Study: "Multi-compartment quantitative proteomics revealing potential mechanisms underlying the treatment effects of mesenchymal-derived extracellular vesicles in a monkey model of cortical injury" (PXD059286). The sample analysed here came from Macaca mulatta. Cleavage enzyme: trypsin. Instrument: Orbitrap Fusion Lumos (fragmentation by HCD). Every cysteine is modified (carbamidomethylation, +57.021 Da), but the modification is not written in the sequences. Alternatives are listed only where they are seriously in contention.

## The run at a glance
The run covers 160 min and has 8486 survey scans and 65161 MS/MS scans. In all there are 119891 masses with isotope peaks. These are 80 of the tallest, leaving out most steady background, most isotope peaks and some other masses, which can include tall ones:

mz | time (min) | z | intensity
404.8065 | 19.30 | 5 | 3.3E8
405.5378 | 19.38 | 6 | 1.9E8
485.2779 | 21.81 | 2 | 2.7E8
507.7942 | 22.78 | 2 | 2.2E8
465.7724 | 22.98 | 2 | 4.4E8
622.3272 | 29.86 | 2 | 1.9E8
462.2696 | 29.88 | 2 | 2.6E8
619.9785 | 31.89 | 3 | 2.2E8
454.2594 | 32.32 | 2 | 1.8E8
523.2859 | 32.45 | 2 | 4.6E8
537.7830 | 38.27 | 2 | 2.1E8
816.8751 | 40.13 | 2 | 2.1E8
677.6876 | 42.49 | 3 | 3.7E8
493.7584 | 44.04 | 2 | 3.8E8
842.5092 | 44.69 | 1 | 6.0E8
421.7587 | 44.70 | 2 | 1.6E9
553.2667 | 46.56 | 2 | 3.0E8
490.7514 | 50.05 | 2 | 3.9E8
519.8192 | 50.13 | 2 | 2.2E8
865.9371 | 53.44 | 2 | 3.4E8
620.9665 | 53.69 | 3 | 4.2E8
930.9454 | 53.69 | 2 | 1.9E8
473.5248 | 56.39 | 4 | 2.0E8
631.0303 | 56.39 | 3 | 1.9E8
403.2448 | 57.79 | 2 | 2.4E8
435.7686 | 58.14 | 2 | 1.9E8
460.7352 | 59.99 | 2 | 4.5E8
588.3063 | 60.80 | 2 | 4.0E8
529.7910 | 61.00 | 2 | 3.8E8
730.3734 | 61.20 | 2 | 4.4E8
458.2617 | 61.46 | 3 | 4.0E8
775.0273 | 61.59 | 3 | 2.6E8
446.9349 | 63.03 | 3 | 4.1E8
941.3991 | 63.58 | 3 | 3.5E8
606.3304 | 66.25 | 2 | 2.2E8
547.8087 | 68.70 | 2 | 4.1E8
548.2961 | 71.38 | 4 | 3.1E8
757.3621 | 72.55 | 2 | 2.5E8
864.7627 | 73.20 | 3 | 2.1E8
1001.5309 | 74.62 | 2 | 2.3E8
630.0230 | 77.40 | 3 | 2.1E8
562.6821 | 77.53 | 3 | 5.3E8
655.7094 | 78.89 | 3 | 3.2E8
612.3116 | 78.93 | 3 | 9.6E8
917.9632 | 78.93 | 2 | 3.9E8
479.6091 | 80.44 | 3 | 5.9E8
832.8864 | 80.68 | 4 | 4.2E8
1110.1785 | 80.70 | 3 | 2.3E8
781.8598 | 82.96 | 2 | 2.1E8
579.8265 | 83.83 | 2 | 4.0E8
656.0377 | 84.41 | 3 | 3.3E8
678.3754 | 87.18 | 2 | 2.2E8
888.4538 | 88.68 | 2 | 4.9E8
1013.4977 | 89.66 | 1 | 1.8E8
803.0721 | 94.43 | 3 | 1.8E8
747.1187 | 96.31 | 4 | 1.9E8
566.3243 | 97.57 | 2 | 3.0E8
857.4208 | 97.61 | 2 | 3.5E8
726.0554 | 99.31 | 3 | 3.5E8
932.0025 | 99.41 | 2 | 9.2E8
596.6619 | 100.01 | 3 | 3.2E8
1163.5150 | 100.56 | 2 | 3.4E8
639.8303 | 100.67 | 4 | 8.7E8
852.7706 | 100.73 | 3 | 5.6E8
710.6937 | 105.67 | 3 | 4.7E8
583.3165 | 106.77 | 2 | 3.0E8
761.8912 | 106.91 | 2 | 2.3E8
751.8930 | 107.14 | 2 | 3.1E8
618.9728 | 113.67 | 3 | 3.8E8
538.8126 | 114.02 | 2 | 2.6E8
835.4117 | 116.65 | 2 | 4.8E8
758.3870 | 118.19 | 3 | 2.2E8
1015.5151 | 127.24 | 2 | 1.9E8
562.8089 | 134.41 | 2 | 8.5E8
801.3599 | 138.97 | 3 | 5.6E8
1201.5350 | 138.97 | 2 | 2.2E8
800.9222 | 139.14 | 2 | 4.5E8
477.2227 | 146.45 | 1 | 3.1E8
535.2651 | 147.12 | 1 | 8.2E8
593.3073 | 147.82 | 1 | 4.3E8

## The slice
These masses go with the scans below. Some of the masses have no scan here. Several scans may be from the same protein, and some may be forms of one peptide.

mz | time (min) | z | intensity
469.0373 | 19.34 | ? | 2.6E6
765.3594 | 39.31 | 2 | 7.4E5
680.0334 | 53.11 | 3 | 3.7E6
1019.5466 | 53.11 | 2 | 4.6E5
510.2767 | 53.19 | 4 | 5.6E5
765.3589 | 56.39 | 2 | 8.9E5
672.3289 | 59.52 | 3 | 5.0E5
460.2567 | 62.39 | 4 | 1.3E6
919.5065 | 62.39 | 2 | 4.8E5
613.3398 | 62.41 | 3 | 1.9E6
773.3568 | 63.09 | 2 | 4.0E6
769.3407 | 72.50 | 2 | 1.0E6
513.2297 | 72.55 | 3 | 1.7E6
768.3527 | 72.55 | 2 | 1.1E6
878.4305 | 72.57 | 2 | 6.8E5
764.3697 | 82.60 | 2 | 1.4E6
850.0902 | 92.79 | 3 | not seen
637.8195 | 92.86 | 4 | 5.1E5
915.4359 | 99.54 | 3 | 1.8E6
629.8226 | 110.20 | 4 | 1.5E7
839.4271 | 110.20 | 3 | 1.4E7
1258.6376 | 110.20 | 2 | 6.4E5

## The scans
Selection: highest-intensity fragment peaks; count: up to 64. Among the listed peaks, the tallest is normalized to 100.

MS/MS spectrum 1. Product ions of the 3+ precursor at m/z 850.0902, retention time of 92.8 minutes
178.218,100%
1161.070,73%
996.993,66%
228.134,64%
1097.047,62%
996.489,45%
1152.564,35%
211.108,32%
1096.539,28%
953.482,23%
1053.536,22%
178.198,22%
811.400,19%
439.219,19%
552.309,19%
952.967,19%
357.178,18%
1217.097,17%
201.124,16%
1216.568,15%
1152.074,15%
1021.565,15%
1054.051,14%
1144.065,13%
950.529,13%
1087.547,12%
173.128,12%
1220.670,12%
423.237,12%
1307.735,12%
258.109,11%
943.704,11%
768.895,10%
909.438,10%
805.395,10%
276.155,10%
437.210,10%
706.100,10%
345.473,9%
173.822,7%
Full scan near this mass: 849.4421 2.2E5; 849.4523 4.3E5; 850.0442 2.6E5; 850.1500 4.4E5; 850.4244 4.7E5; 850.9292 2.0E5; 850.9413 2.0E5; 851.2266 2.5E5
Interpreted peaks: 173.128 -> int SL-CO | 201.124 -> int SL | 211.108 -> b2-NH3 | 228.134 -> b2 | 258.109 -> int QE | 276.155 -> y2 | 357.178 -> b3 | 439.219 -> y3 | 552.309 -> y4 | 950.529 -> y8 | 952.967 -> y16++ | 996.489 -> y17++ | 996.993 -> y17++ isotope | 1021.565 -> y9 | 1087.547 -> y19-H2O++ | 1096.539 -> y19++ | 1097.047 -> y19++ isotope | 1152.074 -> y20-H2O++ | 1152.564 -> y20-NH3++ | 1161.070 -> y20++ | 1216.568 -> y21-NH3++ | 1307.735 -> y12
Proposed sequence: VQESLSSYW[Dioxidation]ESAKAAAQKLYEK 0.35
Source protein: Apolipoprotein C-II (APOC2, A0A5F8ALU5), if the peptide is right

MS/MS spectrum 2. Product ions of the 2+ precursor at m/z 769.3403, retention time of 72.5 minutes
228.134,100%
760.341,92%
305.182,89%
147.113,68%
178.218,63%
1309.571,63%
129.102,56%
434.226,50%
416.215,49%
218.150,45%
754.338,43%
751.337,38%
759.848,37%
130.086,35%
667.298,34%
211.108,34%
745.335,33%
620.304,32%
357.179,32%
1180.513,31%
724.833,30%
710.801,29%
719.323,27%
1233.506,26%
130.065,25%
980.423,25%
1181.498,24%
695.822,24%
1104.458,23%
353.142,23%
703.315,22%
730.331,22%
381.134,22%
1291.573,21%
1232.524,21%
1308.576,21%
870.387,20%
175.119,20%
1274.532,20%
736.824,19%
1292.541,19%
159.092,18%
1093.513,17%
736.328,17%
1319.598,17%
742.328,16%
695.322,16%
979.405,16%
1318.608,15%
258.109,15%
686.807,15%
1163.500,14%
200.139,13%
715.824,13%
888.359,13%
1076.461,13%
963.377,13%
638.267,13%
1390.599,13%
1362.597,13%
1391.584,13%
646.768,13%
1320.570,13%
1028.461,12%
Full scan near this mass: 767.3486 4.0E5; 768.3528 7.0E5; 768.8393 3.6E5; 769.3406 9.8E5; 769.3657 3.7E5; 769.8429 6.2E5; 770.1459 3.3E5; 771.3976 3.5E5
Interpreted peaks: 129.102 -> y1-H2O | 130.086 -> y1-NH3 | 147.113 -> y1 | 159.092 -> immonium W | 200.139 -> a2 | 211.108 -> b2-NH3 | 218.150 -> y2 | 228.134 -> b2 | 305.182 -> y3 | 353.142 -> a3 | 381.134 -> b3 | 416.215 -> y4-H2O | 434.226 -> y4 | 620.304 -> y5 | 646.768 -> y11-H2O++ | 710.801 -> y12-H2O++ | 760.341 -> prec-H2O++ | 1076.461 -> a9 | 1104.458 -> b9 | 1233.506 -> b10 | 1292.541 -> y11-H2O
Proposed sequence: VQESLSSYWESAK with an aluminium ion in place of three protons (+23.958 Da) (unlocalised) 0.90
Source protein: Apolipoprotein C-II (APOC2, A0A5F8ALU5)

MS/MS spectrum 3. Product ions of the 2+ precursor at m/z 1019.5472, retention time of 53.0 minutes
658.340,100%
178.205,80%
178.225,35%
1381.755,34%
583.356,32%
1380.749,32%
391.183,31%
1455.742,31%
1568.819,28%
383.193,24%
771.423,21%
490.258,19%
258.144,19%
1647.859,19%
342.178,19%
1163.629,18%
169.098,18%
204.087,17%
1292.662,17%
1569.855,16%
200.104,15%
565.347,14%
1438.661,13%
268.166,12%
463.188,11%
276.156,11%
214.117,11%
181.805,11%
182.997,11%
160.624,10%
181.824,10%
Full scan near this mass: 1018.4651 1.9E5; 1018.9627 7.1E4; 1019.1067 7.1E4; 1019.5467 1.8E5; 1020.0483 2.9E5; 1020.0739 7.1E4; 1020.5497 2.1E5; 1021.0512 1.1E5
Interpreted peaks: 169.098 -> int PA | 200.104 -> int AQ | 214.117 -> b3 | 258.144 -> y2-H2O | 268.166 -> int PAV | 276.156 -> y2 | 342.178 -> b4 | 383.193 -> int PAVD | 391.183 -> y3 | 490.258 -> y4 | 565.347 -> b6-H2O | 583.356 -> b6 | 658.340 -> y6 | 771.423 -> y7 | 1163.629 -> y10 | 1292.662 -> y11 | 1380.749 -> b12 | 1381.755 -> b12 isotope | 1455.742 -> y12 | 1568.819 -> y13
Proposed sequence: AAAQKLYEKTYLPAVDEK 0.99
Source protein: Apolipoprotein C-II (APOC2, A0A5F8ALU5)

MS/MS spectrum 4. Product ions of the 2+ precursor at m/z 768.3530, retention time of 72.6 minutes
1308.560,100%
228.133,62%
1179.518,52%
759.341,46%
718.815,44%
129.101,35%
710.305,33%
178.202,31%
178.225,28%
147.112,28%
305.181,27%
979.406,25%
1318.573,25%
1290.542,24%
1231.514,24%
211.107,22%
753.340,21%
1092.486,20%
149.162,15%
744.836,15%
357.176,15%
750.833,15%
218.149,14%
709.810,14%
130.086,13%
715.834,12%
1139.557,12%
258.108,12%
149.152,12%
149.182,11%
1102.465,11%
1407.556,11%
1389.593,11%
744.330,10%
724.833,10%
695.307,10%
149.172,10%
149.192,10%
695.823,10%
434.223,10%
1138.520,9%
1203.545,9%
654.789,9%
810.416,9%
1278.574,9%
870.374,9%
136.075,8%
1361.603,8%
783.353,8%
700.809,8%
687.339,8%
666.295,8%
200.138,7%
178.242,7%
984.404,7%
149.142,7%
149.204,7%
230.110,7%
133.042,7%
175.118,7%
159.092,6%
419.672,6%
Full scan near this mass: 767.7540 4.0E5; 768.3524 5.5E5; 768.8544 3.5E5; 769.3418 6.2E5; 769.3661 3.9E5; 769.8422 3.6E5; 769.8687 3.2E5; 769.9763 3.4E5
Interpreted peaks: none made
Proposed sequence: no confident match

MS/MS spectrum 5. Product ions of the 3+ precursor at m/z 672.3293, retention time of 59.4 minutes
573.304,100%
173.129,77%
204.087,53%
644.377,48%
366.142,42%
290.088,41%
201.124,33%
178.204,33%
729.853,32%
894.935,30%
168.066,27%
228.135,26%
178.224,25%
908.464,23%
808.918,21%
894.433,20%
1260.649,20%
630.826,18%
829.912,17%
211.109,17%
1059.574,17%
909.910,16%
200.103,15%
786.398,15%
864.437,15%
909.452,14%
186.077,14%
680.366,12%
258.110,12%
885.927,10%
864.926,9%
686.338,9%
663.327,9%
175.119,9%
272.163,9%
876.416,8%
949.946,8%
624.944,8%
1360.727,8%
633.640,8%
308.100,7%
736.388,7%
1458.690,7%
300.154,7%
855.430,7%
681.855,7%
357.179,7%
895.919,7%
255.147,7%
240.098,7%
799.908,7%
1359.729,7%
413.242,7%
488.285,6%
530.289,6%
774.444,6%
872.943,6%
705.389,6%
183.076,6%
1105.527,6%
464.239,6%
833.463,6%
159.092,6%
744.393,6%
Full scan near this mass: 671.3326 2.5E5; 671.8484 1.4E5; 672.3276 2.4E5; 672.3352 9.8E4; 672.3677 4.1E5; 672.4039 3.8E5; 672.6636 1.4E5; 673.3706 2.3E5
Interpreted peaks: 159.092 -> immonium W | 211.109 -> b2-NH3 | 228.135 -> b2 | 357.179 -> b3 | 488.285 -> y5 | 686.338 -> y12++ | 729.853 -> y13++ | 774.444 -> y8 | 786.398 -> y14++ | 829.912 -> y15++ | 876.416 -> b8-H2O | 885.927 -> y16-NH3++ | 894.433 -> b8 | 949.946 -> y17-NH3++ | 1458.690 -> y13
Proposed sequence: VQESLSSYW[Dioxidation]ESAKAAAQK 0.35
Source protein: Apolipoprotein C-II (APOC2, A0A5F8ALU5), if the peptide is right

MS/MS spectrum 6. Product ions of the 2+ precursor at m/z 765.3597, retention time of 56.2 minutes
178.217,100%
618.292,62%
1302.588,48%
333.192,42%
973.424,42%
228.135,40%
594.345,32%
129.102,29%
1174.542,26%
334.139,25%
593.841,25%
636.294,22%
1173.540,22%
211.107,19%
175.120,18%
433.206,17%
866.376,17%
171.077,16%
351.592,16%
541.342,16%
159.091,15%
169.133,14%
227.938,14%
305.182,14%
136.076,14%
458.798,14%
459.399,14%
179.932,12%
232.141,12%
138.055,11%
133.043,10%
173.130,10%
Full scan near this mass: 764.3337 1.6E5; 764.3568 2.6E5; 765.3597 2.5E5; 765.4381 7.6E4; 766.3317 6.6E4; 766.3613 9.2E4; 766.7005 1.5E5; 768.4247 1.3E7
Interpreted peaks: 129.102 -> y1-H2O | 136.076 -> immonium Y | 159.091 -> immonium W | 211.107 -> b2-NH3 | 228.135 -> b2 | 305.182 -> y3 | 618.292 -> y5-H2O | 636.294 -> y5 | 973.424 -> y8 | 1173.540 -> y10 | 1174.542 -> y10 isotope | 1302.588 -> y11
Proposed sequence: VQESLSSYW[Oxidation]ESAK 0.40
Source protein: Apolipoprotein C-II (APOC2, A0A5F8ALU5), if the peptide is right

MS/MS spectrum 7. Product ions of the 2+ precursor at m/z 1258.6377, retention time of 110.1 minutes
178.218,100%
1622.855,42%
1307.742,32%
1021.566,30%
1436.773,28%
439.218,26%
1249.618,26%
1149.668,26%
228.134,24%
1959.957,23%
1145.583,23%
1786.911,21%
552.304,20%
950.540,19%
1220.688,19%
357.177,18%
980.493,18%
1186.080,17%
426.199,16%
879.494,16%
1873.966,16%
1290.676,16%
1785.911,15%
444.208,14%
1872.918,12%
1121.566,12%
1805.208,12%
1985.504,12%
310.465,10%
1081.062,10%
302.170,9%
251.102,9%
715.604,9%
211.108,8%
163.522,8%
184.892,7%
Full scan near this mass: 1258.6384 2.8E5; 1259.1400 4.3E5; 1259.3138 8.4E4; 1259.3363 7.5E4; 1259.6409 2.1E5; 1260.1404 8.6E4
Interpreted peaks: 211.108 -> b2-NH3 | 228.134 -> b2 | 251.102 -> int SY | 357.177 -> b3 | 426.199 -> b4-H2O | 439.218 -> y3 | 444.208 -> b4 | 552.304 -> y4 | 879.494 -> y7 | 950.540 -> y8 | 980.493 -> y17++ | 1021.566 -> y9 | 1149.668 -> y10 | 1220.688 -> y11 | 1249.618 -> prec-H2O++ | 1307.742 -> y12 | 1436.773 -> y13 | 1622.855 -> y14 | 1785.911 -> y15 | 1786.911 -> y15 isotope | 1959.957 -> y17
Proposed sequence: VQESLSSYWESAKAAAQKLYEK 0.99
Source protein: Apolipoprotein C-II (APOC2, A0A5F8ALU5)

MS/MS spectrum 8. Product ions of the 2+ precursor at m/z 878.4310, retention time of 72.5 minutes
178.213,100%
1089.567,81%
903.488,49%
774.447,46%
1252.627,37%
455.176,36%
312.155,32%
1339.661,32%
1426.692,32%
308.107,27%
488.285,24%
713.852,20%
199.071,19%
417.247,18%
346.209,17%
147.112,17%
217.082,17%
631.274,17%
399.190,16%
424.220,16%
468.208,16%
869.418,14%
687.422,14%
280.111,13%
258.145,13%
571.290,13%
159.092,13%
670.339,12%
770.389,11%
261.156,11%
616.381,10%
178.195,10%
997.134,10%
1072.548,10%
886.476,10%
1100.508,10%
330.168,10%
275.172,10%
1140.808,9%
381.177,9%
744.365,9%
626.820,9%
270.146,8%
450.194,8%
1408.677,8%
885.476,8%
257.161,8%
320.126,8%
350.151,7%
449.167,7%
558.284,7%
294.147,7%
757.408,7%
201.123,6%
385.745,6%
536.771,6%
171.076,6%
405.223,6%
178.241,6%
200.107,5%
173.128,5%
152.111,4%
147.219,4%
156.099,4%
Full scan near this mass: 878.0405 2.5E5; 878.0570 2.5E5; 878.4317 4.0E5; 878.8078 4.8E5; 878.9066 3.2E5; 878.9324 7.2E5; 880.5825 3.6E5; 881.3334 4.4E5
Interpreted peaks: 147.112 -> y1 | 159.092 -> immonium W | 173.128 -> int SL-CO | 199.071 -> b2-H2O | 201.123 -> int SL | 217.082 -> b2 | 257.161 -> y2-H2O | 258.145 -> y2-NH3 | 275.172 -> y2 | 312.155 -> b3-H2O | 330.168 -> b3 | 346.209 -> y3 | 350.151 -> int YW | 399.190 -> b4-H2O | 417.247 -> y4 | 488.285 -> y5 | 536.771 -> y10-NH3++ | 616.381 -> y6 | 626.820 -> y11++ | 670.339 -> y12++ | 687.422 -> y7 | 713.852 -> y13++ | 757.408 -> y8-NH3 | 770.389 -> y14++ | 774.447 -> y8 | 869.418 -> prec-H2O++ | 885.476 -> y9-H2O | 886.476 -> y9-NH3 | 903.488 -> y9 | 1072.548 -> y10-NH3 | 1089.567 -> y10 | 1252.627 -> y11 | 1339.661 -> y12 | 1408.677 -> y13-H2O | 1426.692 -> y13
Proposed sequence: ESLSSYWESAKAAAQK 0.99
Source protein: Apolipoprotein C-II (APOC2, A0A5F8ALU5)

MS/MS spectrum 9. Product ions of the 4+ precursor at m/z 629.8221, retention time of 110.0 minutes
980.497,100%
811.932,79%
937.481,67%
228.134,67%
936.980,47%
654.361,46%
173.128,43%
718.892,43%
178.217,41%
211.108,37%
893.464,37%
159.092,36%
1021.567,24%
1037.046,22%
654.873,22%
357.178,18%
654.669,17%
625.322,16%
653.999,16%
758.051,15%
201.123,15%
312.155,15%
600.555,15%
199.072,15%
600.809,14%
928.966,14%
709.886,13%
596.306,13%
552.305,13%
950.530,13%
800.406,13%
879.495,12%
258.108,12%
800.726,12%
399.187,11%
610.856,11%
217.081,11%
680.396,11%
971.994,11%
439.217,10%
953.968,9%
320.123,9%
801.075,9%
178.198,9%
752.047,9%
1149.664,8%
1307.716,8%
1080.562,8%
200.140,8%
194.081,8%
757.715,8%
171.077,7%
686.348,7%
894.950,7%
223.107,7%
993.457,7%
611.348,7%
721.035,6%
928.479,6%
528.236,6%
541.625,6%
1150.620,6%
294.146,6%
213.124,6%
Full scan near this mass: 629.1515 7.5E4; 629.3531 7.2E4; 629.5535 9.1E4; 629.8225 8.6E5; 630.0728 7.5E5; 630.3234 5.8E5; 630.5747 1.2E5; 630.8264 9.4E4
Same neutral mass as scan 7, at another charge and at about the same time. Recurring here: that scan's y3, y4, y7, y8, y9, y10, y12 and y17++.
Interpreted peaks: 159.092 -> immonium W | 173.128 -> int SL-CO | 199.072 -> int ES-H2O | 200.140 -> a2 | 201.123 -> int SL | 211.108 -> b2-NH3 | 217.081 -> int ES | 228.134 -> b2 | 258.108 -> int QE | 357.178 -> b3 | 439.217 -> y3 | 541.625 -> y14+++ | 552.305 -> y4 | 610.856 -> y11++ | 625.322 -> prec-H2O++++ | 653.999 -> y17+++ | 654.361 -> y12++ | 680.396 -> y5 | 709.886 -> y13-H2O++ | 718.892 -> y13++ | 811.932 -> y14++ | 879.495 -> y7 | 893.464 -> y15++ | 928.479 -> y16-NH3++ | 936.980 -> y16++ | 937.481 -> y16++ isotope | 950.530 -> y8 | 971.994 -> y17-NH3++ | 980.497 -> y17++ | 1021.567 -> y9 | 1037.046 -> y18++ | 1080.562 -> y19++ | 1149.664 -> y10 | 1307.716 -> y12
Proposed sequence: VQESLSSYWESAKAAAQKLYEK 0.99
Source protein: Apolipoprotein C-II (APOC2, A0A5F8ALU5)

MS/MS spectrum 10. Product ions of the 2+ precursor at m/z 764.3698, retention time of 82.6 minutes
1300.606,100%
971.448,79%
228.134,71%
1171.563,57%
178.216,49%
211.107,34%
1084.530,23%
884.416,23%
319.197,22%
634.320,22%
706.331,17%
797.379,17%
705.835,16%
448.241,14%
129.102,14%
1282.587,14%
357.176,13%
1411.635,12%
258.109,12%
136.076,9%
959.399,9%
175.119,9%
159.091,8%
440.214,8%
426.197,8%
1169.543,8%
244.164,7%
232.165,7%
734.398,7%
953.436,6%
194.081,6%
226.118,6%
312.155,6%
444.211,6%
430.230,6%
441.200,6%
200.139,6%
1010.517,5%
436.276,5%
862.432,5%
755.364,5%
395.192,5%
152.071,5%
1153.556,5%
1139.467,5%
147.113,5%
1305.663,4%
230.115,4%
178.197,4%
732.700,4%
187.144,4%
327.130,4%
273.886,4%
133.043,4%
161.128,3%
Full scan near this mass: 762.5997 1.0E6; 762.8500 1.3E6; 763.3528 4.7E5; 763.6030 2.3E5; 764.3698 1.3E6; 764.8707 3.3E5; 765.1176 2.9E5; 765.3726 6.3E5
Interpreted peaks: none made
Proposed sequence: no confident match

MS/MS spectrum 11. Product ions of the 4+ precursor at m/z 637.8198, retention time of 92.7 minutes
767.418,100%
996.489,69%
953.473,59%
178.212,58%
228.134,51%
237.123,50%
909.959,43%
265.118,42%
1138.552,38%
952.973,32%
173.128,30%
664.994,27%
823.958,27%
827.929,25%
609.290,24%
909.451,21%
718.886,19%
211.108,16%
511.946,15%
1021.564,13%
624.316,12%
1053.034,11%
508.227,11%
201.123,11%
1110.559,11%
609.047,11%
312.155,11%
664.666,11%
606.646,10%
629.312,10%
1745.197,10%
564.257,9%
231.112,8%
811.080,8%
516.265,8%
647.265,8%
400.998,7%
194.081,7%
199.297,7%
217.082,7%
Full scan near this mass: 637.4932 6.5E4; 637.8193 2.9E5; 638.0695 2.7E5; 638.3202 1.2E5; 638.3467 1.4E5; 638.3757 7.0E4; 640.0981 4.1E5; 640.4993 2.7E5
Interpreted peaks: 211.108 -> b2-NH3 | 228.134 -> b2 | 606.646 -> y15+++ | 664.666 -> y17+++ | 718.886 -> y13++ | 827.929 -> y14++ | 909.451 -> y15++ | 909.959 -> y15++ isotope | 952.973 -> y16++ | 953.473 -> y16++ isotope | 996.489 -> y17++ | 1021.564 -> y9 | 1053.034 -> y18++
Proposed sequence: VQESLSSYW[Dioxidation]ESAKAAAQKLYEK 0.40
Source protein: Apolipoprotein C-II (APOC2, A0A5F8ALU5), if the peptide is right

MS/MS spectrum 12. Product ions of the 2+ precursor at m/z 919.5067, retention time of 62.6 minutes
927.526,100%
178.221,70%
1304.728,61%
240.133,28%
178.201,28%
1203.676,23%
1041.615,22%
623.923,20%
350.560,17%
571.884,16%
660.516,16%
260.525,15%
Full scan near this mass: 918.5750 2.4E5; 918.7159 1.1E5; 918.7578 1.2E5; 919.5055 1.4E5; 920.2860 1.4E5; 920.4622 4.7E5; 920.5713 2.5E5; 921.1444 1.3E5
Interpreted peaks: 927.526 -> y8 | 1203.676 -> y10 | 1304.728 -> y11
Proposed sequence: LYEKTYLPAVDEKLR 0.60
Source protein: Apolipoprotein C-II (APOC2, A0A5F8ALU5), if the peptide is right

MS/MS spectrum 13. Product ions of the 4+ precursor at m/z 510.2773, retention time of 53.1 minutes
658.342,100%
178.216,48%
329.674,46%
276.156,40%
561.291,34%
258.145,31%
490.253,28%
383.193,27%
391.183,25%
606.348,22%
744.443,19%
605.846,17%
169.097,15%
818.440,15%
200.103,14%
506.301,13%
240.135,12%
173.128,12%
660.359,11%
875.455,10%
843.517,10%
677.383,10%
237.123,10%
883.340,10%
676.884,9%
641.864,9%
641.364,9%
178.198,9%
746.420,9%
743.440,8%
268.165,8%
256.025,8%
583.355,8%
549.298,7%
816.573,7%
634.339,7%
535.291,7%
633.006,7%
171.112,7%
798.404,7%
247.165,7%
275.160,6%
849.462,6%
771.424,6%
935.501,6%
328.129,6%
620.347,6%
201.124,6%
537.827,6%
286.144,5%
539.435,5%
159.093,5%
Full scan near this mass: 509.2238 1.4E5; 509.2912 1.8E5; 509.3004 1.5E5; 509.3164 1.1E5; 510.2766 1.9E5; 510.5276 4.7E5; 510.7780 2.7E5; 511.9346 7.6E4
Same neutral mass as scan 3, in a different charge state and at about the same time. The peaks in common include that scan's b6, y2, y3, y4, y6 and y7.
Interpreted peaks: 169.097 -> int PA | 171.112 -> int AV | 200.103 -> int AQ | 258.145 -> y2-H2O | 268.165 -> int PAV | 276.156 -> y2 | 329.674 -> y6++ | 383.193 -> int PAVD | 391.183 -> y3 | 490.253 -> y4 | 506.301 -> int KTYL | 561.291 -> y5 | 583.355 -> b6 | 634.339 -> b11++ | 658.342 -> y6 | 746.420 -> b7 | 771.424 -> y7 | 875.455 -> b8
Proposed sequence: AAAQKLYEKTYLPAVDEK 0.99
Source protein: Apolipoprotein C-II (APOC2, A0A5F8ALU5)

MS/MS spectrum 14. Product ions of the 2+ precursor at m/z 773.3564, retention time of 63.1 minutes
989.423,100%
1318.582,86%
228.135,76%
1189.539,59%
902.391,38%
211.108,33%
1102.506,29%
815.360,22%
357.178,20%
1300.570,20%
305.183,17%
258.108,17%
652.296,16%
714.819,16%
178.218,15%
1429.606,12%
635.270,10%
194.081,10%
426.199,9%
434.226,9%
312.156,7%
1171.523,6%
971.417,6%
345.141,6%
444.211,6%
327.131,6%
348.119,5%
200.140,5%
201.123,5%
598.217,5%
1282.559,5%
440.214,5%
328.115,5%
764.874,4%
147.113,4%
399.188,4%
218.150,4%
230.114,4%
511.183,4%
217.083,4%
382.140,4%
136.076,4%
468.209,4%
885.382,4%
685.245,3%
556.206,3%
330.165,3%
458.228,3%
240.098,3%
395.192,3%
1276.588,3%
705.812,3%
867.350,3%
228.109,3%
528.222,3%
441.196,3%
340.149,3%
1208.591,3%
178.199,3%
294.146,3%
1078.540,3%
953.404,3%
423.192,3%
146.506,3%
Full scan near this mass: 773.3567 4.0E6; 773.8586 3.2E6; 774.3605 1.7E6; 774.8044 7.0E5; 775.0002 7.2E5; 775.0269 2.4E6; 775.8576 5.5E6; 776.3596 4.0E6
Compared with scan 2, this peptide measures about 8.03 Da heavier. Recurring here: scan 2's b2, y1, y2, y3 and y4.
Interpreted peaks: 136.076 -> immonium Y | 147.113 -> y1 | 200.140 -> a2 | 201.123 -> y2-NH3 | 211.108 -> b2-NH3 | 217.083 -> int ES | 218.150 -> y2 | 228.135 -> b2 | 230.114 -> int QE-CO | 240.098 -> int QE-H2O | 258.108 -> int QE | 305.183 -> y3 | 312.156 -> int ESL-H2O | 327.131 -> int QES-H2O | 330.165 -> int ESL | 340.149 -> b3-NH3 | 345.141 -> int QES | 348.119 -> int W[Dioxidation]E | 357.178 -> b3 | 382.140 -> int YW[Dioxidation] | 426.199 -> b4-H2O | 434.226 -> y4 | 444.211 -> b4 | 458.228 -> int QESL | 511.183 -> int YW[Dioxidation]E | 556.206 -> int SSYW[Dioxidation] | 598.217 -> int SYW[Dioxidation]E | 635.270 -> y5-NH3 | 652.296 -> y5 | 714.819 -> y12-H2O++ | 815.360 -> y6 | 902.391 -> y7 | 971.417 -> y8-H2O | 989.423 -> y8 | 1102.506 -> y9 | 1171.523 -> y10-H2O | 1189.539 -> y10 | 1300.570 -> y11-H2O | 1318.582 -> y11 | 1429.606 -> y12-NH3
Proposed sequence: VQESLSSYW[Dioxidation]ESAK 0.90
Source protein: Apolipoprotein C-II (APOC2, A0A5F8ALU5)

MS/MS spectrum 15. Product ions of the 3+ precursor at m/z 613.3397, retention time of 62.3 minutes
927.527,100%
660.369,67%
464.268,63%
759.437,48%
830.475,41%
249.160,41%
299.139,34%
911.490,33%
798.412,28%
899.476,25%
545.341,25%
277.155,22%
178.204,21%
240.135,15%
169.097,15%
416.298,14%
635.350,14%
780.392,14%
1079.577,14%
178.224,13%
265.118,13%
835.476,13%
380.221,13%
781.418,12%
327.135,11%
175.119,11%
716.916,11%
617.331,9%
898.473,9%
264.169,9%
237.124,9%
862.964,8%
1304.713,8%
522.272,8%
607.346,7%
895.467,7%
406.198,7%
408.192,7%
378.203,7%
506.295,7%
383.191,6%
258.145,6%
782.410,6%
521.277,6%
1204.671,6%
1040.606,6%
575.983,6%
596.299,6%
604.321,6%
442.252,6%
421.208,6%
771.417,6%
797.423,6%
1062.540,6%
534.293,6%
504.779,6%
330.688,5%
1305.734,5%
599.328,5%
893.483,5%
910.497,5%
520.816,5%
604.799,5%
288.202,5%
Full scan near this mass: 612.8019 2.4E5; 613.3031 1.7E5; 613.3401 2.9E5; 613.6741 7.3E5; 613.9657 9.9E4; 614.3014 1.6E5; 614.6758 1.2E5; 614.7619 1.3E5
Interpreted peaks: 169.097 -> int PA | 175.119 -> y1 | 237.124 -> int TY-CO | 240.135 -> int EK-H2O | 249.160 -> a2 | 258.145 -> int EK | 264.169 -> y4-H2O++ | 265.118 -> int TY | 277.155 -> b2 | 288.202 -> y2 | 330.688 -> y5++ | 378.203 -> a3 | 380.221 -> y6++ | 383.191 -> int PAVD | 406.198 -> b3 | 416.298 -> y3 | 421.208 -> int YEK | 464.268 -> y8++ | 504.779 -> b8++ | 506.295 -> a4 | 534.293 -> b4 | 545.341 -> y4 | 617.331 -> b5-H2O | 660.369 -> y5 | 716.916 -> y12++ | 759.437 -> y6 | 780.392 -> b6-H2O | 798.412 -> b6 | 830.475 -> y7 | 862.964 -> y14++ | 893.483 -> b7-H2O | 910.497 -> y8-NH3 | 911.490 -> b7 | 927.527 -> y8 | 1040.606 -> y9 | 1079.577 -> b9 | 1304.713 -> y11
Proposed sequence: LYEKTYLPAVDEKLR 0.99
Source protein: Apolipoprotein C-II (APOC2, A0A5F8ALU5)
Probably mixed in: YYTYLIM[Oxidation]NK [z=2] - 327.135 -> b2 | 408.192 -> y3 | 521.277 -> y4 | 797.423 -> y6 | 898.473 -> y7

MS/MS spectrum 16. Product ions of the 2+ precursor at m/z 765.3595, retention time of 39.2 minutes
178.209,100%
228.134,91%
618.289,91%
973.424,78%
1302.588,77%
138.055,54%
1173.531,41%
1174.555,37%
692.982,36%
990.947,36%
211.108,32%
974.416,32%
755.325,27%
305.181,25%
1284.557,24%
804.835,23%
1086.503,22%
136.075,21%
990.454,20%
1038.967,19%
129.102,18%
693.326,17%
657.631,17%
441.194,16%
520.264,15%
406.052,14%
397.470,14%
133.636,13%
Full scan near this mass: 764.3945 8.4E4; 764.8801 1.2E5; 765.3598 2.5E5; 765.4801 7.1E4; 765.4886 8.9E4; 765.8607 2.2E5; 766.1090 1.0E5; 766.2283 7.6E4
Interpreted peaks: 129.102 -> y1-H2O | 136.075 -> immonium Y | 211.108 -> b2-NH3 | 228.134 -> b2 | 305.181 -> y3 | 618.289 -> y5-H2O | 973.424 -> y8 | 1086.503 -> y9 | 1173.531 -> y10 | 1284.557 -> y11-H2O | 1302.588 -> y11
Proposed sequence: VQESLSSYW[Oxidation]ESAK 0.35
Source protein: Apolipoprotein C-II (APOC2, A0A5F8ALU5), if the peptide is right

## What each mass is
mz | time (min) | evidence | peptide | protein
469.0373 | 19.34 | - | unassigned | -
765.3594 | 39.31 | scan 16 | VQESLSSYW[Oxidation]ESAK (only a guess) | APOC2, if the peptide is right
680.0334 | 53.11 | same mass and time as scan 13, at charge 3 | AAAQKLYEKTYLPAVDEK | APOC2
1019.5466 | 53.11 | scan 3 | AAAQKLYEKTYLPAVDEK | APOC2
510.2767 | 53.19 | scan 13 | AAAQKLYEKTYLPAVDEK | APOC2
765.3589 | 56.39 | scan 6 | VQESLSSYW[Oxidation]ESAK (only a guess) | APOC2, if the peptide is right
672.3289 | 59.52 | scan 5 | VQESLSSYW[Dioxidation]ESAKAAAQK (only a guess) | APOC2, if the peptide is right
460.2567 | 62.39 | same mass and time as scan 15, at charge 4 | LYEKTYLPAVDEKLR | APOC2
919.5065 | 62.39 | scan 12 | LYEKTYLPAVDEKLR (uncertain) | APOC2, if the peptide is right
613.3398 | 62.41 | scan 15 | LYEKTYLPAVDEKLR | APOC2
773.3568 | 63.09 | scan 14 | VQESLSSYW[Dioxidation]ESAK | APOC2
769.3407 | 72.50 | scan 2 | VQESLSSYWESAK + an aluminium ion in place of three protons (+23.958 Da) (site open) | APOC2
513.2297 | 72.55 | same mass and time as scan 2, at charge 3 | VQESLSSYWESAK plus an aluminium ion in place of three protons (+23.958 Da), site not determined | APOC2
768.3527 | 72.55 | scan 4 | unassigned | -
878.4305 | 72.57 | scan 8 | ESLSSYWESAKAAAQK | APOC2
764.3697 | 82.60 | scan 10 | unassigned | -
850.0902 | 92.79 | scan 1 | VQESLSSYW[Dioxidation]ESAKAAAQKLYEK (only a guess) | APOC2, if the peptide is right
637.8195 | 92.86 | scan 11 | VQESLSSYW[Dioxidation]ESAKAAAQKLYEK (only a guess) | APOC2, if the peptide is right
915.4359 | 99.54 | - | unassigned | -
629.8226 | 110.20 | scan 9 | VQESLSSYWESAKAAAQKLYEK | APOC2
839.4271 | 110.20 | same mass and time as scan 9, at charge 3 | VQESLSSYWESAKAAAQKLYEK | APOC2
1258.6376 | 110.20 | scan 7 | VQESLSSYWESAKAAAQKLYEK | APOC2

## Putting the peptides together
- Scans 2, 3, 7, 8, 9, 13, 14 and 15: 5 peptides of Apolipoprotein C-II (APOC2, A0A5F8ALU5). These scans cover residues 123-155 of its 184 residues. Scans 1, 5, 6, 11, 12 and 16 may belong here too.